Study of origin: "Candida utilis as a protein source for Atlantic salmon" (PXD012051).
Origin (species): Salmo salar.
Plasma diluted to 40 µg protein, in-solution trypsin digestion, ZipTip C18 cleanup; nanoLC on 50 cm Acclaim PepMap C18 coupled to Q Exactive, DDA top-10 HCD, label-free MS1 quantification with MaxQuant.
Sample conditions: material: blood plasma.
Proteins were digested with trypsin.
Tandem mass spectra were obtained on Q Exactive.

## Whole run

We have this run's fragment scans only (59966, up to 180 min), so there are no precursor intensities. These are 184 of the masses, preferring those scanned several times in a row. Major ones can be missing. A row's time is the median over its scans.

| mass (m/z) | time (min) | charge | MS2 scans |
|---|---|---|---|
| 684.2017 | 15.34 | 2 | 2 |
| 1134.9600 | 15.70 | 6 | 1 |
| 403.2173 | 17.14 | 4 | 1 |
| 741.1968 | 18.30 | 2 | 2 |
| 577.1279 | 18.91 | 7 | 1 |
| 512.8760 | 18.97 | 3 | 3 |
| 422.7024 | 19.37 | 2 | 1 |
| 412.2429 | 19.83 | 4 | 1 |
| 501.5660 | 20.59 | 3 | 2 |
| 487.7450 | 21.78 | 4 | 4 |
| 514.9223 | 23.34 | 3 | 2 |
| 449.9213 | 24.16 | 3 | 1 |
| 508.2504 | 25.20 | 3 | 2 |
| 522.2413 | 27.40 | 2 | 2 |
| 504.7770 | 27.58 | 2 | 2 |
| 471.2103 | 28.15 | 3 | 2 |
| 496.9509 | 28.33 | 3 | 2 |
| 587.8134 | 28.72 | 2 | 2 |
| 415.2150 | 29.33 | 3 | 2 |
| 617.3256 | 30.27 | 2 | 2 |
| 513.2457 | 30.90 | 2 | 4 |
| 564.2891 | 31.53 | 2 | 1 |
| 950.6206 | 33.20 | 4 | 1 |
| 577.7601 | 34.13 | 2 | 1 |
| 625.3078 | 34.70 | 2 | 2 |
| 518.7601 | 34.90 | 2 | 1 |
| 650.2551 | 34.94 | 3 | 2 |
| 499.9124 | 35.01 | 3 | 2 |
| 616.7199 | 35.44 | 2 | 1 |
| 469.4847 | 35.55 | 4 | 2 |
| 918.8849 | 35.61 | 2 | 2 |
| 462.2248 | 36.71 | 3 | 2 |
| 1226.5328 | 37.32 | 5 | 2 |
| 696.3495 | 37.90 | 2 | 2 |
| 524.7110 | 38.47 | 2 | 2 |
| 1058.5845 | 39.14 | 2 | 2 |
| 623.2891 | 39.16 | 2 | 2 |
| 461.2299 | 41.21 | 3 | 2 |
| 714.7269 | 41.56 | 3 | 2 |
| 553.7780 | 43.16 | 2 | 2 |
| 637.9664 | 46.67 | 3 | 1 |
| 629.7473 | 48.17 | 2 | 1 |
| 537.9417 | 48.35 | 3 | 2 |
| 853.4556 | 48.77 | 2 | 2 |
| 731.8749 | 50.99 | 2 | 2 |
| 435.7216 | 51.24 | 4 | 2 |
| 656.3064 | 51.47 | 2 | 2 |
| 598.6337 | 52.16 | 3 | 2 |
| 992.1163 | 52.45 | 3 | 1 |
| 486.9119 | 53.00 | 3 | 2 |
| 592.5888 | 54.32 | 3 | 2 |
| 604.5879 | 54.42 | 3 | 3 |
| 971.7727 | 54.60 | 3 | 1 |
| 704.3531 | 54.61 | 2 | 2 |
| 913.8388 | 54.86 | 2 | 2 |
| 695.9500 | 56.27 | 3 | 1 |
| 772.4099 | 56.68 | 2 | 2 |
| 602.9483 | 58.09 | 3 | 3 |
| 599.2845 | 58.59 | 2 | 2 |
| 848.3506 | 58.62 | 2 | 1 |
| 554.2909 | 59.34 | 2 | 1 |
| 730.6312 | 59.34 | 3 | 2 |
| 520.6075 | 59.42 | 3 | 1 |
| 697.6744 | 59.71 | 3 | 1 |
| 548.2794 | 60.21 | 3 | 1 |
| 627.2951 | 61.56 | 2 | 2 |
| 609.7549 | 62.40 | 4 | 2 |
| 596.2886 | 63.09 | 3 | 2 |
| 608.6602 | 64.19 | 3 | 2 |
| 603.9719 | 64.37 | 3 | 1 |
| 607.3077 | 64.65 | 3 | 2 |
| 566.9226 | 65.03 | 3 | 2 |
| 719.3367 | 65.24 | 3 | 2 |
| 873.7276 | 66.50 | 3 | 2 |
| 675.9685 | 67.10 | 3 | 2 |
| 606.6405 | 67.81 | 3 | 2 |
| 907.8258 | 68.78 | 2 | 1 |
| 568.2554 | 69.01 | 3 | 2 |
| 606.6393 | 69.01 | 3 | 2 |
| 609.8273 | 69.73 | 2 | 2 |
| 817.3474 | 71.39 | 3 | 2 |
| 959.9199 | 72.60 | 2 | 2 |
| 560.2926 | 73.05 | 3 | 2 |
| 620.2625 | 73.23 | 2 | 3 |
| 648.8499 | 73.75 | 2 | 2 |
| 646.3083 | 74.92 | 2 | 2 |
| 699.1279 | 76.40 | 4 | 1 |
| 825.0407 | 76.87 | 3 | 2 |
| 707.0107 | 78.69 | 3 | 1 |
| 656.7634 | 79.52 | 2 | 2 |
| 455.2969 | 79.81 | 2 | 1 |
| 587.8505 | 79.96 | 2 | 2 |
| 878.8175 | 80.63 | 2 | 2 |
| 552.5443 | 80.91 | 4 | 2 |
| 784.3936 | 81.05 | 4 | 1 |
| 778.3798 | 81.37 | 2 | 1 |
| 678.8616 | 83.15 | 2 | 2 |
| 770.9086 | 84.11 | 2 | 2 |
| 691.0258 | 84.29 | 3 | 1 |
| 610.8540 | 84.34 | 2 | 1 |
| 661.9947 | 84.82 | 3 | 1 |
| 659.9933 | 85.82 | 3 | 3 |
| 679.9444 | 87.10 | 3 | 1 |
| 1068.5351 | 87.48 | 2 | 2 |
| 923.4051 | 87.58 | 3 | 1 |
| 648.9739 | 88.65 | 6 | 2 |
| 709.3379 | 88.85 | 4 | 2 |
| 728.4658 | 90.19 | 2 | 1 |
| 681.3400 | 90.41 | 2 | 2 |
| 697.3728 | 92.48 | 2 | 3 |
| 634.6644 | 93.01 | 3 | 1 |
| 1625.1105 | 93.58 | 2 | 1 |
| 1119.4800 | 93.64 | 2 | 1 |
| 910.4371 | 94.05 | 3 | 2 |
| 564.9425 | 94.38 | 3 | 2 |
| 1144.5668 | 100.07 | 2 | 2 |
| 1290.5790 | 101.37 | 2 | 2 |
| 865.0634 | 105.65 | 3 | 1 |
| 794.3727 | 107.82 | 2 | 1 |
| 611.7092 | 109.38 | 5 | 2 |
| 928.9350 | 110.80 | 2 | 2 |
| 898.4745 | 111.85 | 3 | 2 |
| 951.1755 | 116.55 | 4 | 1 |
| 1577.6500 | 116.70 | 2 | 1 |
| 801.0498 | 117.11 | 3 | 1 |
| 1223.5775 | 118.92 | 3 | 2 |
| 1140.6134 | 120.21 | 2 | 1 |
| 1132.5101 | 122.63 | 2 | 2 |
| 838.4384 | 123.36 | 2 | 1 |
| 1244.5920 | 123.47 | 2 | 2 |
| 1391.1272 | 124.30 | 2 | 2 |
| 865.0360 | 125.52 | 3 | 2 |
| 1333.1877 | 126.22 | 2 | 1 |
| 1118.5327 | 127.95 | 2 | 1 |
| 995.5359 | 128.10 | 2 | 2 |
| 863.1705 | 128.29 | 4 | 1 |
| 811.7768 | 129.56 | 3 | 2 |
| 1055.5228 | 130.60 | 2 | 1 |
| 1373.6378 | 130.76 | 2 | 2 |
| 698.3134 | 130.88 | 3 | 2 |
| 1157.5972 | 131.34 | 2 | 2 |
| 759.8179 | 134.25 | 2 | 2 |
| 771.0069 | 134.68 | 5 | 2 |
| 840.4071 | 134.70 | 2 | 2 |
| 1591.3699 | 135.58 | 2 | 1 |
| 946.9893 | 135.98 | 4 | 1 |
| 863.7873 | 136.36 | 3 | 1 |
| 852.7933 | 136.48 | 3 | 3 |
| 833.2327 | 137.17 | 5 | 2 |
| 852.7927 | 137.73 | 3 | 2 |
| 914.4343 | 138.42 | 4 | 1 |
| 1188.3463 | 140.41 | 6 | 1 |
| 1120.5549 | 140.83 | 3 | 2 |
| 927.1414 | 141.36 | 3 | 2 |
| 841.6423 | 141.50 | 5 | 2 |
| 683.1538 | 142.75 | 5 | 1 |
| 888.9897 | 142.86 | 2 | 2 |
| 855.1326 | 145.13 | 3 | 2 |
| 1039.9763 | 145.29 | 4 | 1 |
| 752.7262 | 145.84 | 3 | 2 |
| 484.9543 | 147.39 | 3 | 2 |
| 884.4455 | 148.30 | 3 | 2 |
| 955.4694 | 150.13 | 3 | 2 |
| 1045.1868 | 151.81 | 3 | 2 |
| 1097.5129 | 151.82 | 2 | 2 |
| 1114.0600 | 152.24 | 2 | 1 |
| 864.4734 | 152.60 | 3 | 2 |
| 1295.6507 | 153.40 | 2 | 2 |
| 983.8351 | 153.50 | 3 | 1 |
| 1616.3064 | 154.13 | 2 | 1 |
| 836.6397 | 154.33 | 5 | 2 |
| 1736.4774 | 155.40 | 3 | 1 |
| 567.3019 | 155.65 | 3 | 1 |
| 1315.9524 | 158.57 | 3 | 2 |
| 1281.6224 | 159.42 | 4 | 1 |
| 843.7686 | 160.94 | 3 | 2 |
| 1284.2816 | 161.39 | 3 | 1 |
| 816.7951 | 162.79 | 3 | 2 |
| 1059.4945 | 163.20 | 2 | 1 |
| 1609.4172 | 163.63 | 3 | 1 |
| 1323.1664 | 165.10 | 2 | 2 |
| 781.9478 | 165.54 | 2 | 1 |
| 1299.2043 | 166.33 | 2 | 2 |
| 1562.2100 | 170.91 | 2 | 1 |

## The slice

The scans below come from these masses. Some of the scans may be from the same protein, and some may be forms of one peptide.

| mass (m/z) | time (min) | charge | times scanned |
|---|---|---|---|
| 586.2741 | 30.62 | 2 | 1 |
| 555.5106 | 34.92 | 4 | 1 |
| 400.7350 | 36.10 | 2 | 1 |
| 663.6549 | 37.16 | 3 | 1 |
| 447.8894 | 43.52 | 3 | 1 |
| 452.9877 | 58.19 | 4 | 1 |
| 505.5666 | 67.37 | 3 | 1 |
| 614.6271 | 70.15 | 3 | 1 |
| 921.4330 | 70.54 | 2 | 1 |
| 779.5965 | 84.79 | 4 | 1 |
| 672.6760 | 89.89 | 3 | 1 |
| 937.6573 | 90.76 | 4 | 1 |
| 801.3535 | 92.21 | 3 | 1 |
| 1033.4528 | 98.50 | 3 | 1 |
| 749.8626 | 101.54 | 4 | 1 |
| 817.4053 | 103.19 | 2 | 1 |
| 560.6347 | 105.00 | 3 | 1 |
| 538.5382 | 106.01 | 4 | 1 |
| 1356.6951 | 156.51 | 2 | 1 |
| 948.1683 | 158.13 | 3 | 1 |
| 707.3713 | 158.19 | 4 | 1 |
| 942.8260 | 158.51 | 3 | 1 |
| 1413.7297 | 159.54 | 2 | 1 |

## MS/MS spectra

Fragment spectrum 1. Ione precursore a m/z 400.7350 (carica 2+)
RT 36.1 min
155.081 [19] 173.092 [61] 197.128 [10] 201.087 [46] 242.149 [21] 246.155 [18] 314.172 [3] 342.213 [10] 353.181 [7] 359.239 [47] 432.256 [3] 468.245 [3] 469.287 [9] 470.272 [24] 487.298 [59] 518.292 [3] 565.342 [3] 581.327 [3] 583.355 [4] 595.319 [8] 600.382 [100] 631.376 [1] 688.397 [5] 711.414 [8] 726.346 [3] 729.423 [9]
Peptide candidates:
- AELQLAR (0.99)
Source protein: Complement component C8 beta chain (c8b, A0A1S3R506)
Fragment matches:
* 173.092 = a2
* 201.087 = b2
* 242.149 = int(LQ)
* 246.155 = y2
* 314.172 = b3
* 342.213 = y3-NH3
* 359.239 = y3
* 469.287 = y4-H2O
* 470.272 = y4-NH3
* 487.298 = y4
* 583.355 = y5-NH3
* 600.382 = y5
* 711.414 = y6-H2O
* 729.423 = y6

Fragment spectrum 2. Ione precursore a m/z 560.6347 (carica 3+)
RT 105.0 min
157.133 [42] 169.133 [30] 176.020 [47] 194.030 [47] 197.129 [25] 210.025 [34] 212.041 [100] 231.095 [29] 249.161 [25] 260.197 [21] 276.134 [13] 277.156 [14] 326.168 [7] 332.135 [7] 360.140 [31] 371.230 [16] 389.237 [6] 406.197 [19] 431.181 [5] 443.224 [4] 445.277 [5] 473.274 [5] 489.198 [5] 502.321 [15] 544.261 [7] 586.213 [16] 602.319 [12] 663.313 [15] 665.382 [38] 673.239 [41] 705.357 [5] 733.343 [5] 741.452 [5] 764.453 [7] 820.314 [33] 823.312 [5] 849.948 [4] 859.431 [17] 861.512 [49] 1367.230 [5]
Peptide candidates:
- AITEEFQPVYLELK (0.99)
Source protein: Integrin beta (ITB1, C0HBK5)
Fragment matches:
* 157.133 = a2
* 260.197 = y2
* 360.140 = int(TEE)
* 371.230 = y3-H2O
* 389.237 = y3
* 406.197 = int(YLE)
* 473.274 = int(PVYL)
* 502.321 = y4
* 544.261 = b5
* 602.319 = int(PVYLE)
* 665.382 = y5
* 764.453 = y6
* 861.512 = y7

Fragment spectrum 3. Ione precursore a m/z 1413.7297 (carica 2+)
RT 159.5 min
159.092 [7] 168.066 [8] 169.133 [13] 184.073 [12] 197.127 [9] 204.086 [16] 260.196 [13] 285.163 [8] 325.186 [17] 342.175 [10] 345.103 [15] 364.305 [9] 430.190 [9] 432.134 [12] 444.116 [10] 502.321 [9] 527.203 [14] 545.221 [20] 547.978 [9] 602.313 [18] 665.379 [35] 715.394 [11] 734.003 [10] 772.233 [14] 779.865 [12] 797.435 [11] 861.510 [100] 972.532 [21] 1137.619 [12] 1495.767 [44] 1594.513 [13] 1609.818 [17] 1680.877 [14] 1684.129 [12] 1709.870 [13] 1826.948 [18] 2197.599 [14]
Compared with scan 2, this peptide measures about 1146.56 Da heavier. The peaks in common include that scan's y2, y4, y5 and y7.
Peptide candidates:
- LSDNN(deam)IQTIFAITEEFQPVYLELK (0.65)
- LSDNNIQTIFAITEEFQPVYLELK at M+1 (0.15)
Source protein: Integrin beta (ITB1, C0HBK5), if the peptide is right
Fragment matches for the leading candidate:
* 169.133 = int(PV-CO)
* 197.127 = int(PV)
* 260.196 = y2
* 325.186 = int(QPV)
* 345.103 = int(DNN(deam))
* 430.190 = b4
* 432.134 = int(SDNN(deam))
* 502.321 = y4
* 527.203 = b5-H2O
* 545.221 = b5
* 602.313 = int(PVYLE)
* 665.379 = y5
* 861.510 = y7
* 972.532 = y8-NH3
* 1495.767 = y12
* 1826.948 = y15

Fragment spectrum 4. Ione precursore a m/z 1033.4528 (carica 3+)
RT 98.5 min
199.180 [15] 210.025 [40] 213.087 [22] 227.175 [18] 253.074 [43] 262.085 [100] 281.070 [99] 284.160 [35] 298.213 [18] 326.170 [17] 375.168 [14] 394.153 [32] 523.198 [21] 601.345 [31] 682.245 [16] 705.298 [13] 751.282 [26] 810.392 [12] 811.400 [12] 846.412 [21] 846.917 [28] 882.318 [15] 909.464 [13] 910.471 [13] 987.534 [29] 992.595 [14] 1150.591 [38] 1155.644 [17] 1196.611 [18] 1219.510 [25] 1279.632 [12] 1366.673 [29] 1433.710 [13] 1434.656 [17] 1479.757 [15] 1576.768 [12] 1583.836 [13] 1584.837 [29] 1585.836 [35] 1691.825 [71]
Peptide candidates:
- C(pyrocam)HLENDMYTMSHYYDYPSIAHLVQK (0.40)
Source protein: Integrin beta (ITB1, C0HBK5) (or a close relative), if the peptide is right
Fragment matches:
* 253.074 = a2
* 281.070 = b2
* 394.153 = b3
* 523.198 = b4
* 992.595 = y9
* 1155.644 = y10

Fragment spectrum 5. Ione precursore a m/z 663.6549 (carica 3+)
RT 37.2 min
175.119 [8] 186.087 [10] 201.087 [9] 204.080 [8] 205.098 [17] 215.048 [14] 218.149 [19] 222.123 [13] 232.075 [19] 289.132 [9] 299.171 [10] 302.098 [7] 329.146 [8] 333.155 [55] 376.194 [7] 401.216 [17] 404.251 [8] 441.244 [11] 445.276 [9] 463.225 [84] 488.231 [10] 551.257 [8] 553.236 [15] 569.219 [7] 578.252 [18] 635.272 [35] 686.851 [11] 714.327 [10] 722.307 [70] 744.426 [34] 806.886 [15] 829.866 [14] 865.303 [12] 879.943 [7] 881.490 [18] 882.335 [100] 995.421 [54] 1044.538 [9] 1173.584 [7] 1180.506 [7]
Peptide candidates:
- AC(cam)KQEAQEYHGIENLAK (0.99)
Source protein: Complement component C8 beta chain (c8b, A0A1S3R506)
Fragment matches:
* 204.080 = a2
* 218.149 = y2
* 232.075 = b2
* 299.171 = int(NLA)
* 329.146 = int(QEA)
* 441.244 = y8^2
* 445.276 = y4
* 488.231 = b4
* 686.851 = y12^2
* 744.426 = y7
* 806.886 = y14-NH3^2
* 829.866 = b14^2
* 881.490 = y8
* 1044.538 = y9
* 1173.584 = y10

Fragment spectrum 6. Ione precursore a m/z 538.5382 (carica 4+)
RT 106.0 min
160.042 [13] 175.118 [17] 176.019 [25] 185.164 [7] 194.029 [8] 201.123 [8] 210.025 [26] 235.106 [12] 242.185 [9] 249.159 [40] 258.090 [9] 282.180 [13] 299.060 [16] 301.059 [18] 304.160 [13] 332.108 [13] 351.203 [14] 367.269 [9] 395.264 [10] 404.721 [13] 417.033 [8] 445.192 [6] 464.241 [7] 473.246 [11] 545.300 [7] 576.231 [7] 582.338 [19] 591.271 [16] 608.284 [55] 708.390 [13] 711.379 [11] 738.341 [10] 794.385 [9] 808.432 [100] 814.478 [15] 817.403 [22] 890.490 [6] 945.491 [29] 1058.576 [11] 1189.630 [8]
Peptide candidates:
- YILKSEDLMLHPEFFLR (0.99)
Source protein: Complement component C8 beta chain (c8b, A0A1S3R506)
Fragment matches:
* 175.118 = y1
* 242.185 = int(LK)
* 249.159 = a2
* 332.108 = int(SED)
* 404.721 = y6^2
* 445.192 = int(SEDL)
* 464.241 = y7-H2O^2
* 473.246 = y7^2
* 582.338 = y4
* 711.379 = y5
* 808.432 = y6
* 817.403 = y13^2
* 945.491 = y7
* 1058.576 = y8
Probably mixed in: LPAIPSEISVPC(cam)FGK, 3+, precursor 538.96. Ions: b3 282.180, y3 351.203, b4 395.264, y5 608.284, b7 708.390, y7 794.385

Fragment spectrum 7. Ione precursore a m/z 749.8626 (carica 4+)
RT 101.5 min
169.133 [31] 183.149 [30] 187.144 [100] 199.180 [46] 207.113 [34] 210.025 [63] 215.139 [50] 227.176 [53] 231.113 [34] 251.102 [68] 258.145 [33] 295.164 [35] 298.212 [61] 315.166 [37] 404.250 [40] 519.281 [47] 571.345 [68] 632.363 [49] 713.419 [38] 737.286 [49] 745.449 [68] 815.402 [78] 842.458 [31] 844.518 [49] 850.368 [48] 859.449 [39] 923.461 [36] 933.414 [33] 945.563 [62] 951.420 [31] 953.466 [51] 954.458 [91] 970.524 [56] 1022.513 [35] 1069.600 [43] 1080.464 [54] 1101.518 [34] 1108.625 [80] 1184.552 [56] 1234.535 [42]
Peptide candidates:
- DYGTHYITEATLGGDYEYTVILDKEK at M+2 (0.90)
Source protein: Complement component C8 beta chain (c8b, A0A1S3R506)
Fragment matches:
* 187.144 = int(IT-CO)
* 199.180 = int(IL-CO)
* 215.139 = int(IT)
* 227.176 = int(IL)
* 251.102 = a2
* 258.145 = y2-H2O
* 404.250 = y3
* 519.281 = y4
* 632.363 = y5
* 737.286 = b6
* 745.449 = y6
* 815.402 = y14^2
* 844.518 = y7
* 850.368 = b7
* 933.414 = b8-H2O
* 945.563 = y8
* 951.420 = b8
* 1022.513 = y18^2
* 1080.464 = b9
* 1108.625 = y9
* 1234.535 = b11-H2O

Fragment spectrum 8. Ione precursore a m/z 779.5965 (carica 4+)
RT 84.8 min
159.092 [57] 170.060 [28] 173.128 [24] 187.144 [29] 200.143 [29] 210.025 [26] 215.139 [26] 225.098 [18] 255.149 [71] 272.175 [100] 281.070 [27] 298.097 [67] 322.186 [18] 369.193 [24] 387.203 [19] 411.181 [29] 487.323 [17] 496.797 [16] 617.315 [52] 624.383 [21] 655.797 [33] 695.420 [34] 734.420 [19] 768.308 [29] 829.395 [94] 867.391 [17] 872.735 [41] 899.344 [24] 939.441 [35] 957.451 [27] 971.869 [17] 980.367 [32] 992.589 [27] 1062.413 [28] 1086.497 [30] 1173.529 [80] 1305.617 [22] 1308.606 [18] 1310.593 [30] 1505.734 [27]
Peptide candidates:
- C(cam)HLENNMYTMSHYYDYPSIAHLVQK at M+1 (0.65)
- C(cam)HLENDMYTMSHYYDYPSIAHLVQK (0.25)
Different peptides fit this precursor.
Source protein: Integrin beta (ITB1, C0HBK5), if the peptide is right
Fragment matches for the leading candidate:
* 298.097 = b2
* 322.186 = int(IAH)
* 411.181 = b3
* 487.323 = y4
* 496.797 = y9^2
* 624.383 = y5
* 695.420 = y6
* 768.308 = b6
* 899.344 = b7
* 971.869 = b15-NH3^2
* 980.367 = b15^2
* 992.589 = y9
* 1062.413 = b8

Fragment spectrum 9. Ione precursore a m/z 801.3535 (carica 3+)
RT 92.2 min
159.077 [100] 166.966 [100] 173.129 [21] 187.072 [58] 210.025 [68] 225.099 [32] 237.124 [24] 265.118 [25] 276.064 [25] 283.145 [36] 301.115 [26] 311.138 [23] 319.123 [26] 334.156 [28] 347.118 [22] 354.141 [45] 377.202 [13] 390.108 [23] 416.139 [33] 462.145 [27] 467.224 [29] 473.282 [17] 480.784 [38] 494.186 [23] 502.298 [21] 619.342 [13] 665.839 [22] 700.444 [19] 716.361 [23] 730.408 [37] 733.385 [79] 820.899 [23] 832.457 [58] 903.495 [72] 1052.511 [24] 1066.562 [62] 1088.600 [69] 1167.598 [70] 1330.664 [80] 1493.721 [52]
Peptide candidates:
- DANDC(cam)WFYYTYAVNNKTEK (0.99)
Source protein: Integrin beta (ITB1, C0HBK5)
Fragment matches:
* 159.077 = a2
* 187.072 = b2
* 237.124 = int(YT-CO)
* 265.118 = int(YT)
* 276.064 = int(DC(cam))
* 283.145 = int(FY-CO)
* 301.115 = b3
* 311.138 = int(FY)
* 319.123 = int(C(cam)W-CO)
* 334.156 = int(WF)
* 347.118 = int(C(cam)W)
* 377.202 = y3
* 390.108 = int(NDC(cam))
* 416.139 = b4
* 462.145 = int(DC(cam)W)
* 494.186 = int(C(cam)WF)
* 619.342 = y5
* 665.839 = y11^2
* 716.361 = y6-NH3
* 733.385 = y6
* 820.899 = y13^2
* 832.457 = y7
* 903.495 = y8
* 1066.562 = y9
* 1167.598 = y10
* 1330.664 = y11
* 1493.721 = y12

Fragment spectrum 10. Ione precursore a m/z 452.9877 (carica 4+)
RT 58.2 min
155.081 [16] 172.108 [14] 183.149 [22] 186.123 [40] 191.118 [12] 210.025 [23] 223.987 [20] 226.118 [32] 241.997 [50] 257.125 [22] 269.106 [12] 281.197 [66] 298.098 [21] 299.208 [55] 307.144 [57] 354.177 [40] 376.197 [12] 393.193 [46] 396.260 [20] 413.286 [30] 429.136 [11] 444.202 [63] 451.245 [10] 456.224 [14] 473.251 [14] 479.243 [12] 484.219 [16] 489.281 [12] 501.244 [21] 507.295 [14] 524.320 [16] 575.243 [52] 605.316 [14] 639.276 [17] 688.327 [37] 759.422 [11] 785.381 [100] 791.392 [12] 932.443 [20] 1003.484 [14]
Peptide candidates:
- GKLPQPGQAFPLMHC(cam)K (0.99)
Source protein: a variant or close relative of Integrin beta (ITB1, C0HBK5)
Fragment matches:
* 155.081 = int(PG)
* 186.123 = b2
* 226.118 = int(PQ)
* 257.125 = int(GQA)
* 269.106 = int(MH)
* 281.197 = b3-H2O
* 298.098 = int(HC(cam))
* 299.208 = b3
* 307.144 = y2
* 354.177 = int(PGQA)
* 393.193 = y6^2
* 396.260 = b4
* 429.136 = int(MHC(cam))
* 444.202 = y3
* 479.243 = int(PLMH)
* 501.244 = int(PGQAF)
* 507.295 = b5-NH3
* 524.320 = b5
* 575.243 = y4
* 639.276 = int(PLMHC(cam))
* 688.327 = y5
* 785.381 = y6
* 932.443 = y7
* 1003.484 = y8

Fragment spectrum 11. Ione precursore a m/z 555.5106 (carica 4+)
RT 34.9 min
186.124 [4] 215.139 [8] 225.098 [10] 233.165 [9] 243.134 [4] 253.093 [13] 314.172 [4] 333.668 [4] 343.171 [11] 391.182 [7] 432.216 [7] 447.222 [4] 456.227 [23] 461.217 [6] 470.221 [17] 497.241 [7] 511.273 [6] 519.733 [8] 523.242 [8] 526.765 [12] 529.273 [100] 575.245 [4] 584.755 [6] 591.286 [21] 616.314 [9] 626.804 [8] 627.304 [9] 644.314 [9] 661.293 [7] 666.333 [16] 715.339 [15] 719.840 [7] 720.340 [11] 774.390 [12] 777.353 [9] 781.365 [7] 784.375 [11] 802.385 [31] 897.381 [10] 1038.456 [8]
Peptide candidates:
- ADRPGFASHLEAADDHPRQE (0.99)
Source protein: Integrin beta (ITB1, C0HBK5)
Fragment matches:
* 215.139 = int(LE-CO)
* 225.098 = int(SH)
* 243.134 = int(LE)
* 253.093 = int(DH)
* 314.172 = int(LEA)
* 333.668 = y5^2
* 343.171 = b3
* 391.182 = y6^2
* 432.216 = y3
* 461.217 = b9-H2O^2
* 470.221 = b9^2
* 497.241 = b5
* 519.733 = y9^2
* 526.765 = b10^2
* 529.273 = y4
* 575.245 = y10-H2O^2
* 591.286 = b11^2
* 616.314 = a6
* 626.804 = b12^2
* 627.304 = b12^2 13C
* 644.314 = b6
* 666.333 = y5
* 715.339 = b7
* 719.840 = b14^2
* 720.340 = b14^2 13C
* 774.390 = a8
* 777.353 = b15^2
* 781.365 = y6
* 784.375 = b8-H2O
* 802.385 = b8
* 1038.456 = y9

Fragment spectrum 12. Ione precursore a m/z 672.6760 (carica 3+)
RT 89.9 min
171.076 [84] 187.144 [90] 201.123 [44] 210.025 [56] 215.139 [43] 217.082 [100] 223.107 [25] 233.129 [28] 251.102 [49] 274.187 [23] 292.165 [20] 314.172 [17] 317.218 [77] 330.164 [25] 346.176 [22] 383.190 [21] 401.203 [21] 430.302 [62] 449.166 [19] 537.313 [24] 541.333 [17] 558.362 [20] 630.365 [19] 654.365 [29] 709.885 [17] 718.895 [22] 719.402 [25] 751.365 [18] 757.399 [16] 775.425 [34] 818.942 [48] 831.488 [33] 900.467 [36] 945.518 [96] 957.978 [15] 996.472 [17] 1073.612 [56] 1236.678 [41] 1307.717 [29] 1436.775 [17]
Peptide candidates:
- TDYSLEAYKNC(cam)LQIGLK (0.99)
Source protein: Complement component C8 beta chain (c8b, A0A1S3R506)
Fragment matches:
* 201.123 = int(SL)
* 217.082 = b2
* 223.107 = int(YS-CO)
* 251.102 = int(YS)
* 292.165 = int(YK)
* 314.172 = int(LEA)
* 317.218 = y3
* 330.164 = int(SLE)
* 401.203 = int(SLEA)
* 430.302 = y4
* 449.166 = b4-H2O
* 537.313 = y9^2
* 541.333 = y5-NH3
* 558.362 = y5
* 654.365 = y11^2
* 709.885 = y12-H2O^2
* 775.425 = y13^2
* 818.942 = y14^2
* 831.488 = y7
* 900.467 = y15^2
* 945.518 = y8
* 957.978 = y16^2
* 1073.612 = y9
* 1236.678 = y10
* 1307.717 = y11
* 1436.775 = y12

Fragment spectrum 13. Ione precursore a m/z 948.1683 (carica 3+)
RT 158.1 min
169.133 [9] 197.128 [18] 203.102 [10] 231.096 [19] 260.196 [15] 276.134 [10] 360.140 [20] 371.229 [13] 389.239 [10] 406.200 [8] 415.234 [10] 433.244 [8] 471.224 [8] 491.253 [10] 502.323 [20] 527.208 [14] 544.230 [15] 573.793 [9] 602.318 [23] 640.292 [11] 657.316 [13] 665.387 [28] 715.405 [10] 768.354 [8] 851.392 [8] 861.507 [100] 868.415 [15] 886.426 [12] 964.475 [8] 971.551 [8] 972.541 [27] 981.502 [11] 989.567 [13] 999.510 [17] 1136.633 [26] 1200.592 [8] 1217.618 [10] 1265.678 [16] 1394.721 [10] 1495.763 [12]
Peptide candidates:
- LSDNNIQTIFAITEEFQPVYKELK at M+2 (0.90)
Source protein: a variant or close relative of Integrin beta (ITB1, C0HBK5)
Fragment matches:
* 260.196 = y2
* 360.140 = int(TEE)
* 371.229 = y3-H2O
* 389.239 = y3
* 433.244 = int(TIFA)
* 527.208 = b5-NH3
* 544.230 = b5
* 640.292 = b6-NH3
* 657.316 = b6
* 768.354 = b7-NH3
* 868.415 = b8-H2O
* 886.426 = b8
* 981.502 = b9-H2O
* 999.510 = b9
* 1200.592 = b11-NH3
* 1217.618 = b11

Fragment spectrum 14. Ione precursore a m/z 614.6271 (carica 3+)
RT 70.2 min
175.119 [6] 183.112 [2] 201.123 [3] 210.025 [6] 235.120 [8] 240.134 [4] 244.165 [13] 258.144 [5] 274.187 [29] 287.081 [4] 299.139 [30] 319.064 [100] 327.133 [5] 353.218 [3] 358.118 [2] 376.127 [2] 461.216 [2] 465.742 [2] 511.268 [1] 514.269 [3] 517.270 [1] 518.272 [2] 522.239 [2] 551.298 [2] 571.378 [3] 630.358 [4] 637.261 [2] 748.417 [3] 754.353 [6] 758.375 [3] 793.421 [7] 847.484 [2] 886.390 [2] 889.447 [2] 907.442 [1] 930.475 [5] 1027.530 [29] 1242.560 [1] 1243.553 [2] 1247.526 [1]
Peptide candidates:
- YYAGSC(cam)LPHYIQDVR (0.99)
Source protein: Complement component C8 beta chain (c8b, A0A1S3R506)
Fragment matches:
* 175.119 = y1
* 274.187 = y2
* 299.139 = a2
* 327.133 = b2
* 376.127 = int(AGSC(cam))
* 465.742 = y7^2
* 511.268 = int(LPHY)
* 514.269 = y8^2
* 517.270 = y4
* 630.358 = y5
* 754.353 = int(PHYIQD)
* 758.375 = y13^2
* 793.421 = y6
* 930.475 = y7
* 1027.530 = y8

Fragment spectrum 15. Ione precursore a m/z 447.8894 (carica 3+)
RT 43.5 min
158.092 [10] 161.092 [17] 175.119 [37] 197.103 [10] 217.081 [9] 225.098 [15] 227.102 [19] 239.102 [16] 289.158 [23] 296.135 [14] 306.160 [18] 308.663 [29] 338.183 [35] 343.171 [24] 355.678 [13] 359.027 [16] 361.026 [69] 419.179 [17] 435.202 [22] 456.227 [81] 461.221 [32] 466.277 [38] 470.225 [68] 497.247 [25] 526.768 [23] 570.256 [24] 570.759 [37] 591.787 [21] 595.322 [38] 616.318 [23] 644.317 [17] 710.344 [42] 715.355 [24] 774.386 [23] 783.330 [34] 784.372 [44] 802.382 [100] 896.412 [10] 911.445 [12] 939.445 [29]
Compared with scan 11, the neutral mass is about 877.37 Da lighter. The peaks in common include scan 11's b3, b5, b6, b7, b8, b9^2 and b10^2. Moved by the same mass: scan 11's y9 to 161.092 (y2 here).
Peptide candidates:
- ADRPGFASHLEAA (0.99)
Source protein: Integrin beta (ITB1, C0HBK5)
Fragment matches:
* 161.092 = y2
* 296.135 = int(ASH)
* 338.183 = int(SHL)
* 343.171 = b3
* 461.221 = b9-H2O^2
* 470.225 = b9^2
* 497.247 = b5
* 526.768 = b10^2
* 616.318 = a6
* 644.317 = b6
* 715.355 = b7
* 774.386 = a8
* 784.372 = b8-H2O
* 802.382 = b8
* 911.445 = a9
* 939.445 = b9

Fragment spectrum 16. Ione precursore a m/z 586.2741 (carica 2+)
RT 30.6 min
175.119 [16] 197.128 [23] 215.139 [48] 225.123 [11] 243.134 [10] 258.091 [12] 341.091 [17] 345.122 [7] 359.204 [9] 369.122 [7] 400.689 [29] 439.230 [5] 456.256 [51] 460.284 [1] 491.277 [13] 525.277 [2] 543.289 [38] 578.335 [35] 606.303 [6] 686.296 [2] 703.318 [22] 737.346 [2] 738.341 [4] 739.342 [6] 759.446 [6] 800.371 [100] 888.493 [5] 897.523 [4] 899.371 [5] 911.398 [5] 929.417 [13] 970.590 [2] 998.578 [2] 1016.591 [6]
Peptide candidates:
- EIEPC(cam)SPPSR (0.99)
Source protein: Complement component C8 beta chain (c8b, A0A1S3R506)
Fragment matches:
* 175.119 = y1
* 215.139 = a2
* 225.123 = b2-H2O
* 243.134 = b2
* 258.091 = int(PC(cam))
* 345.122 = int(PC(cam)S)
* 359.204 = y3
* 400.689 = y7^2
* 439.230 = y4-NH3
* 456.256 = y4
* 525.277 = y5-H2O
* 543.289 = y5
* 686.296 = y6-NH3
* 703.318 = y6
* 800.371 = y7
* 911.398 = y8-H2O
* 929.417 = y8

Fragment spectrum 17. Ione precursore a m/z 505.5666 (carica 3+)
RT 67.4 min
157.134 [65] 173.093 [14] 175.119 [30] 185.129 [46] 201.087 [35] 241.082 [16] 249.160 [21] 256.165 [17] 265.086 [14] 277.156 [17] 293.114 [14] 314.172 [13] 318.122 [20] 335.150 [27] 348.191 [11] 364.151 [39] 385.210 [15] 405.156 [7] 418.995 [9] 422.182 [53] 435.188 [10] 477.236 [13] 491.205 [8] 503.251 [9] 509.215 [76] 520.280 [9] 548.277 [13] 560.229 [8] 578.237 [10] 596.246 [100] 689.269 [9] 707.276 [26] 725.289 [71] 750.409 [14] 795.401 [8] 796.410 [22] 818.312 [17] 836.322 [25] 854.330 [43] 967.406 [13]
Peptide candidates:
- ALAEYLEESSSC(cam)R (0.99)
Source protein: Complement component C8 beta chain (c8b, A0A1S3R506)
Fragment matches:
* 157.134 = a2
* 173.093 = int(AE-CO)
* 175.119 = y1
* 185.129 = b2
* 201.087 = int(AE)
* 249.160 = int(YL-CO)
* 256.165 = b3
* 277.156 = int(YL)
* 293.114 = int(EY)
* 314.172 = int(LAE)
* 318.122 = y2-NH3
* 335.150 = y2
* 364.151 = int(AEY)
* 385.210 = b4
* 405.156 = y3-NH3
* 422.182 = y3
* 477.236 = int(LAEY)
* 491.205 = y4-H2O
* 509.215 = y4
* 520.280 = a5
* 548.277 = b5
* 578.237 = y5-H2O
* 596.246 = y5
* 707.276 = y6-H2O
* 725.289 = y6
* 836.322 = y7-H2O
* 854.330 = y7

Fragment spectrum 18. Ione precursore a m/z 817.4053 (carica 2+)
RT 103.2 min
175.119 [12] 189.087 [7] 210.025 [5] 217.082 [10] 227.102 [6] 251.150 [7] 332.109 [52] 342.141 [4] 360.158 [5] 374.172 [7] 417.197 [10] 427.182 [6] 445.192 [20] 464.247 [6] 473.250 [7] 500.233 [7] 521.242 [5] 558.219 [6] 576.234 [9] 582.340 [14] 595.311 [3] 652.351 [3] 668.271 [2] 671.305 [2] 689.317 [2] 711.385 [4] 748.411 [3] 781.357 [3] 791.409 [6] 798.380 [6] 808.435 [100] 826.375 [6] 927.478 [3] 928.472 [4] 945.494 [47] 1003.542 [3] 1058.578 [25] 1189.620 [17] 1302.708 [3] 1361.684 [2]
Compared with scan 6, this peptide measures about 517.33 Da lighter. Recurring here: scan 6's y1, y4, y5, y6, y7, y7^2 and y8.
Peptide candidates:
- SEDLMLHPEFFLR (0.99)
Source protein: Complement component C8 beta chain (c8b, A0A1S3R506)
Fragment matches:
* 175.119 = y1
* 189.087 = a2
* 217.082 = b2
* 227.102 = int(PE)
* 251.150 = int(LH)
* 332.109 = b3
* 360.158 = int(DLM)
* 374.172 = int(PEF)
* 417.197 = a4
* 427.182 = b4-H2O
* 445.192 = b4
* 464.247 = y7-H2O^2
* 473.250 = y7^2
* 521.242 = int(PEFF)
* 558.219 = b5-H2O
* 576.234 = b5
* 582.340 = y4
* 595.311 = y9^2
* 671.305 = b6-H2O
* 689.317 = b6
* 711.385 = y5
* 791.409 = y6-NH3
* 798.380 = a7
* 808.435 = y6
* 826.375 = b7
* 927.478 = y7-H2O
* 928.472 = y7-NH3
* 945.494 = y7
* 1058.578 = y8
* 1189.620 = y9
* 1302.708 = y10

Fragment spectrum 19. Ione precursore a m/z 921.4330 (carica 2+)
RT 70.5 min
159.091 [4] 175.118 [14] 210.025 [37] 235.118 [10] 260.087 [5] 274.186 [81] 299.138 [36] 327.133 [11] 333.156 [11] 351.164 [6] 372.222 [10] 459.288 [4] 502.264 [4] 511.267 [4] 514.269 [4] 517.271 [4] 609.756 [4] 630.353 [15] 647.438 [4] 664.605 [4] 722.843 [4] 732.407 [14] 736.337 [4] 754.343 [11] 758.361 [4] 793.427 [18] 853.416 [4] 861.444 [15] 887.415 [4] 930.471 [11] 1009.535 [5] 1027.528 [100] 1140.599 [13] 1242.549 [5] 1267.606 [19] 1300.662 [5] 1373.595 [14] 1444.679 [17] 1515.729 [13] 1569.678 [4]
Same neutral mass as scan 14, at another charge and at about the same time. Recurring here: that scan's y2, y4, y5, y6, y7, y8, y8^2 and y13^2.
Peptide candidates:
- YYAGSC(cam)LPHYIQDVR (0.99)
Source protein: Complement component C8 beta chain (c8b, A0A1S3R506)
Fragment matches:
* 175.118 = y1
* 235.118 = int(PH)
* 274.186 = y2
* 299.138 = a2
* 327.133 = b2
* 511.267 = int(LPHY)
* 514.269 = y8^2
* 517.271 = y4
* 630.353 = y5
* 722.843 = y12^2
* 758.361 = y13^2
* 793.427 = y6
* 930.471 = y7
* 1027.528 = y8
* 1140.599 = y9
* 1444.679 = y12
* 1515.729 = y13

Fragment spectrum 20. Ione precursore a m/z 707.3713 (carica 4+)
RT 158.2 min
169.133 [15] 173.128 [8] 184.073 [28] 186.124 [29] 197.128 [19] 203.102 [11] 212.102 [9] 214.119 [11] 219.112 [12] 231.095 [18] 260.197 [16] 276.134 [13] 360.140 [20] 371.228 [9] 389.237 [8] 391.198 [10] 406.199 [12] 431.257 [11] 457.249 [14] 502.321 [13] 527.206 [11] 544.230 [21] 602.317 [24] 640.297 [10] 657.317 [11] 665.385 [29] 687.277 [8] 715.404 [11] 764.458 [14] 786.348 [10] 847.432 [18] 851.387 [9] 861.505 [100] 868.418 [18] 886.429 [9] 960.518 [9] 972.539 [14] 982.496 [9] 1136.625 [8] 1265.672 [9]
Peptide candidates:
- LSDNNIQTIFAITEEFQPVYLELK at M+1 (0.90)
Source protein: Integrin beta (ITB1, C0HBK5)
Fragment matches:
* 169.133 = int(PV-CO)
* 173.128 = a2
* 197.128 = int(PV)
* 203.102 = int(TE-CO)
* 219.112 = int(FA)
* 231.095 = int(TE)
* 260.197 = y2
* 276.134 = int(FQ)
* 360.140 = int(TEE)
* 371.228 = y3-H2O
* 389.237 = y3
* 431.257 = y7^2
* 502.321 = y4
* 527.206 = b5-NH3
* 544.230 = b5
* 602.317 = int(PVYLE)
* 640.297 = b6-NH3
* 657.317 = b6
* 665.385 = y5
* 715.404 = int(PVYLEL)
* 764.458 = y6
* 861.505 = y7
* 868.418 = b8-H2O
* 886.429 = b8
* 972.539 = y8-NH3
* 1136.625 = y9
* 1265.672 = y10

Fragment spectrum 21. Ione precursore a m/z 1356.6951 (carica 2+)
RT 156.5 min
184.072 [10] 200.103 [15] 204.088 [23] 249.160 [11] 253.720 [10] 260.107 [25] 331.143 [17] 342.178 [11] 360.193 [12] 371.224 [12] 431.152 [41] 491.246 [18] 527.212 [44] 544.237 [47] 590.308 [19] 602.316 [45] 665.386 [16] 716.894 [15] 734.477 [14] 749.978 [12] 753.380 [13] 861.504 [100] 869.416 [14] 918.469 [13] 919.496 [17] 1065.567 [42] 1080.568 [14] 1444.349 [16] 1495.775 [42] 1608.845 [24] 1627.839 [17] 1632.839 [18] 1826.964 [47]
Peptide candidates:
- SDNNIQTIFAITEEFQPVYLELK (0.90)
Source protein: Integrin beta (ITB1, C0HBK5)
Fragment matches:
* 342.178 = int(NNI)
* 360.193 = int(PVY)
* 371.224 = y3-H2O
* 431.152 = b4
* 527.212 = b5-NH3
* 544.237 = b5
* 602.316 = int(PVYLE)
* 665.386 = y5
* 861.504 = y7
* 869.416 = b8-NH3
* 1495.775 = y12
* 1608.845 = y13
* 1826.964 = y15

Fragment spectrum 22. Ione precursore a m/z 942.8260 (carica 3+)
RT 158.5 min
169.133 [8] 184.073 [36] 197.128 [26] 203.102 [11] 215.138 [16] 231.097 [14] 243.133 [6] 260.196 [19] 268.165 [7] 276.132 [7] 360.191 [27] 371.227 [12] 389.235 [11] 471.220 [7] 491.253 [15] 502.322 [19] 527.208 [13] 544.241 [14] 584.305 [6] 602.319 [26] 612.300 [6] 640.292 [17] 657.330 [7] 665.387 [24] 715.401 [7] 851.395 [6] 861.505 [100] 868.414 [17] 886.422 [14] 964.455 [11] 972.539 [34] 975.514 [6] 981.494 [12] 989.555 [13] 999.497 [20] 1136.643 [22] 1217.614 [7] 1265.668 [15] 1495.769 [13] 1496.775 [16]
Peptide candidates:
- LSDNNIQTIFAITEEFQPVYLELK at M+1 (0.90)
Source protein: Integrin beta (ITB1, C0HBK5)
Fragment matches:
* 169.133 = int(PV-CO)
* 197.128 = int(PV)
* 203.102 = int(TE-CO)
* 215.138 = int(TI)
* 231.097 = int(TE)
* 243.133 = int(LE)
* 260.196 = y2
* 276.132 = int(FQ)
* 360.191 = int(PVY)
* 371.227 = y3-H2O
* 389.235 = y3
* 502.322 = y4
* 527.208 = b5-NH3
* 544.241 = b5
* 602.319 = int(PVYLE)
* 640.292 = b6-NH3
* 657.330 = b6
* 665.387 = y5
* 715.401 = int(PVYLEL)
* 861.505 = y7
* 868.414 = b8-H2O
* 886.422 = b8
* 972.539 = y8-NH3
* 981.494 = b9-H2O
* 989.555 = y8
* 999.497 = b9
* 1136.643 = y9
* 1217.614 = b11
* 1265.668 = y10
* 1495.769 = y12
* 1496.775 = y12 13C

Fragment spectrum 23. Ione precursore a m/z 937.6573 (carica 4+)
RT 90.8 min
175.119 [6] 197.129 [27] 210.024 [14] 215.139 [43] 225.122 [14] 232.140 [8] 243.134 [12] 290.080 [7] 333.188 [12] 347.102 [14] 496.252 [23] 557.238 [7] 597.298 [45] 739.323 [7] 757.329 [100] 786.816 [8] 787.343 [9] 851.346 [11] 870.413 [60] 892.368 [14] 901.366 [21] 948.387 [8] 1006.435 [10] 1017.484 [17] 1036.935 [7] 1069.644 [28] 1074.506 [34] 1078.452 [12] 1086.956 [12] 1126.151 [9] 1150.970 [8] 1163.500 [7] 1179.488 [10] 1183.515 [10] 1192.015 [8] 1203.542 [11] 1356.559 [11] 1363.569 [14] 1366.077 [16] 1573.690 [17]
Peptide candidates:
- EIEPC(cam)SPPSRFDC(cam)THEETPLC(cam)EGFLC(cam)TYTGR at M+2 (0.90)
Source protein: Complement component C8 beta chain (c8b, A0A1S3R506)
Fragment matches:
* 175.119 = y1
* 215.139 = a2
* 225.122 = b2-H2O
* 232.140 = y2
* 243.134 = b2
* 290.080 = int(C(cam)E)
* 333.188 = y3
* 347.102 = int(C(cam)EG)
* 496.252 = y4
* 557.238 = int(PLC(cam)EG)
* 597.298 = y5
* 739.323 = y6-H2O
* 757.329 = y6
* 870.413 = y7
* 1017.484 = y8
* 1074.506 = y9
* 1078.452 = b18-NH3^2
* 1086.956 = b18^2
* 1183.515 = b20-NH3^2
* 1192.015 = b20^2
* 1203.542 = y10
* 1356.559 = b23-NH3^2
* 1363.569 = y11
* 1366.077 = y22-H2O^2

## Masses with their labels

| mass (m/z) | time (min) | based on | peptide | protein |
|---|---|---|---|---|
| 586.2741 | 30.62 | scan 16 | EIEPC(cam)SPPSR | c8b |
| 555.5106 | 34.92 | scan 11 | ADRPGFASHLEAADDHPRQE | ITB1 |
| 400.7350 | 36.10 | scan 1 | AELQLAR | c8b |
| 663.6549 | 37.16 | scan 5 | AC(cam)KQEAQEYHGIENLAK | c8b |
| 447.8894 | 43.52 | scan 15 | ADRPGFASHLEAA | ITB1 |
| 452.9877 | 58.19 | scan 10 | GKLPQPGQAFPLMHC(cam)K | a variant or close relative of ITB1 |
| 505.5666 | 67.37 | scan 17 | ALAEYLEESSSC(cam)R | c8b |
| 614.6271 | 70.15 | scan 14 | YYAGSC(cam)LPHYIQDVR | c8b |
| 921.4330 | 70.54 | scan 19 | YYAGSC(cam)LPHYIQDVR | c8b |
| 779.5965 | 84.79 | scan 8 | C(cam)HLENNMYTMSHYYDYPSIAHLVQK at M+1 (uncertain) | ITB1, if the peptide is right |
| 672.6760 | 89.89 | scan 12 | TDYSLEAYKNC(cam)LQIGLK | c8b |
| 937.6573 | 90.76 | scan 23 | EIEPC(cam)SPPSRFDC(cam)THEETPLC(cam)EGFLC(cam)TYTGR at M+2 | c8b |
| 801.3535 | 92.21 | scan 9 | DANDC(cam)WFYYTYAVNNKTEK | ITB1 |
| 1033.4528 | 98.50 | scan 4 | C(pyrocam)HLENDMYTMSHYYDYPSIAHLVQK (only a guess) | ITB1 (or a close relative), if the peptide is right |
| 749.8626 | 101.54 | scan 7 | DYGTHYITEATLGGDYEYTVILDKEK at M+2 | c8b |
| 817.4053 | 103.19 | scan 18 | SEDLMLHPEFFLR | c8b |
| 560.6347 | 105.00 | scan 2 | AITEEFQPVYLELK | ITB1 |
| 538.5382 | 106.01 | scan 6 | YILKSEDLMLHPEFFLR | c8b |
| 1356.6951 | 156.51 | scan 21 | SDNNIQTIFAITEEFQPVYLELK | ITB1 |
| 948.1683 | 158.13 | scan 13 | LSDNNIQTIFAITEEFQPVYKELK at M+2 | a variant or close relative of ITB1 |
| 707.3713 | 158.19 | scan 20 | LSDNNIQTIFAITEEFQPVYLELK at M+1 | ITB1 |
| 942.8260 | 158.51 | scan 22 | LSDNNIQTIFAITEEFQPVYLELK at M+1 | ITB1 |
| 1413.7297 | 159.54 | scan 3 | LSDNN(deam)IQTIFAITEEFQPVYLELK (uncertain) | ITB1, if the peptide is right |

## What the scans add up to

- Scans 1, 5, 6, 7, 12, 14, 16, 17, 18, 19 and 23: 10 peptides of Complement component C8 beta chain (c8b, A0A1S3R506). These scans cover residues 753-783, 812-828, 846-860, 948-971, 990-1015, 1019-1035 and 1143-1155 of its 1242 residues.
- Scans 2, 9, 10, 11, 13, 15, 20, 21 and 22: 8 peptides of Integrin beta (ITB1, C0HBK5) or of its close relatives. Scans 3, 4 and 8 may belong here too.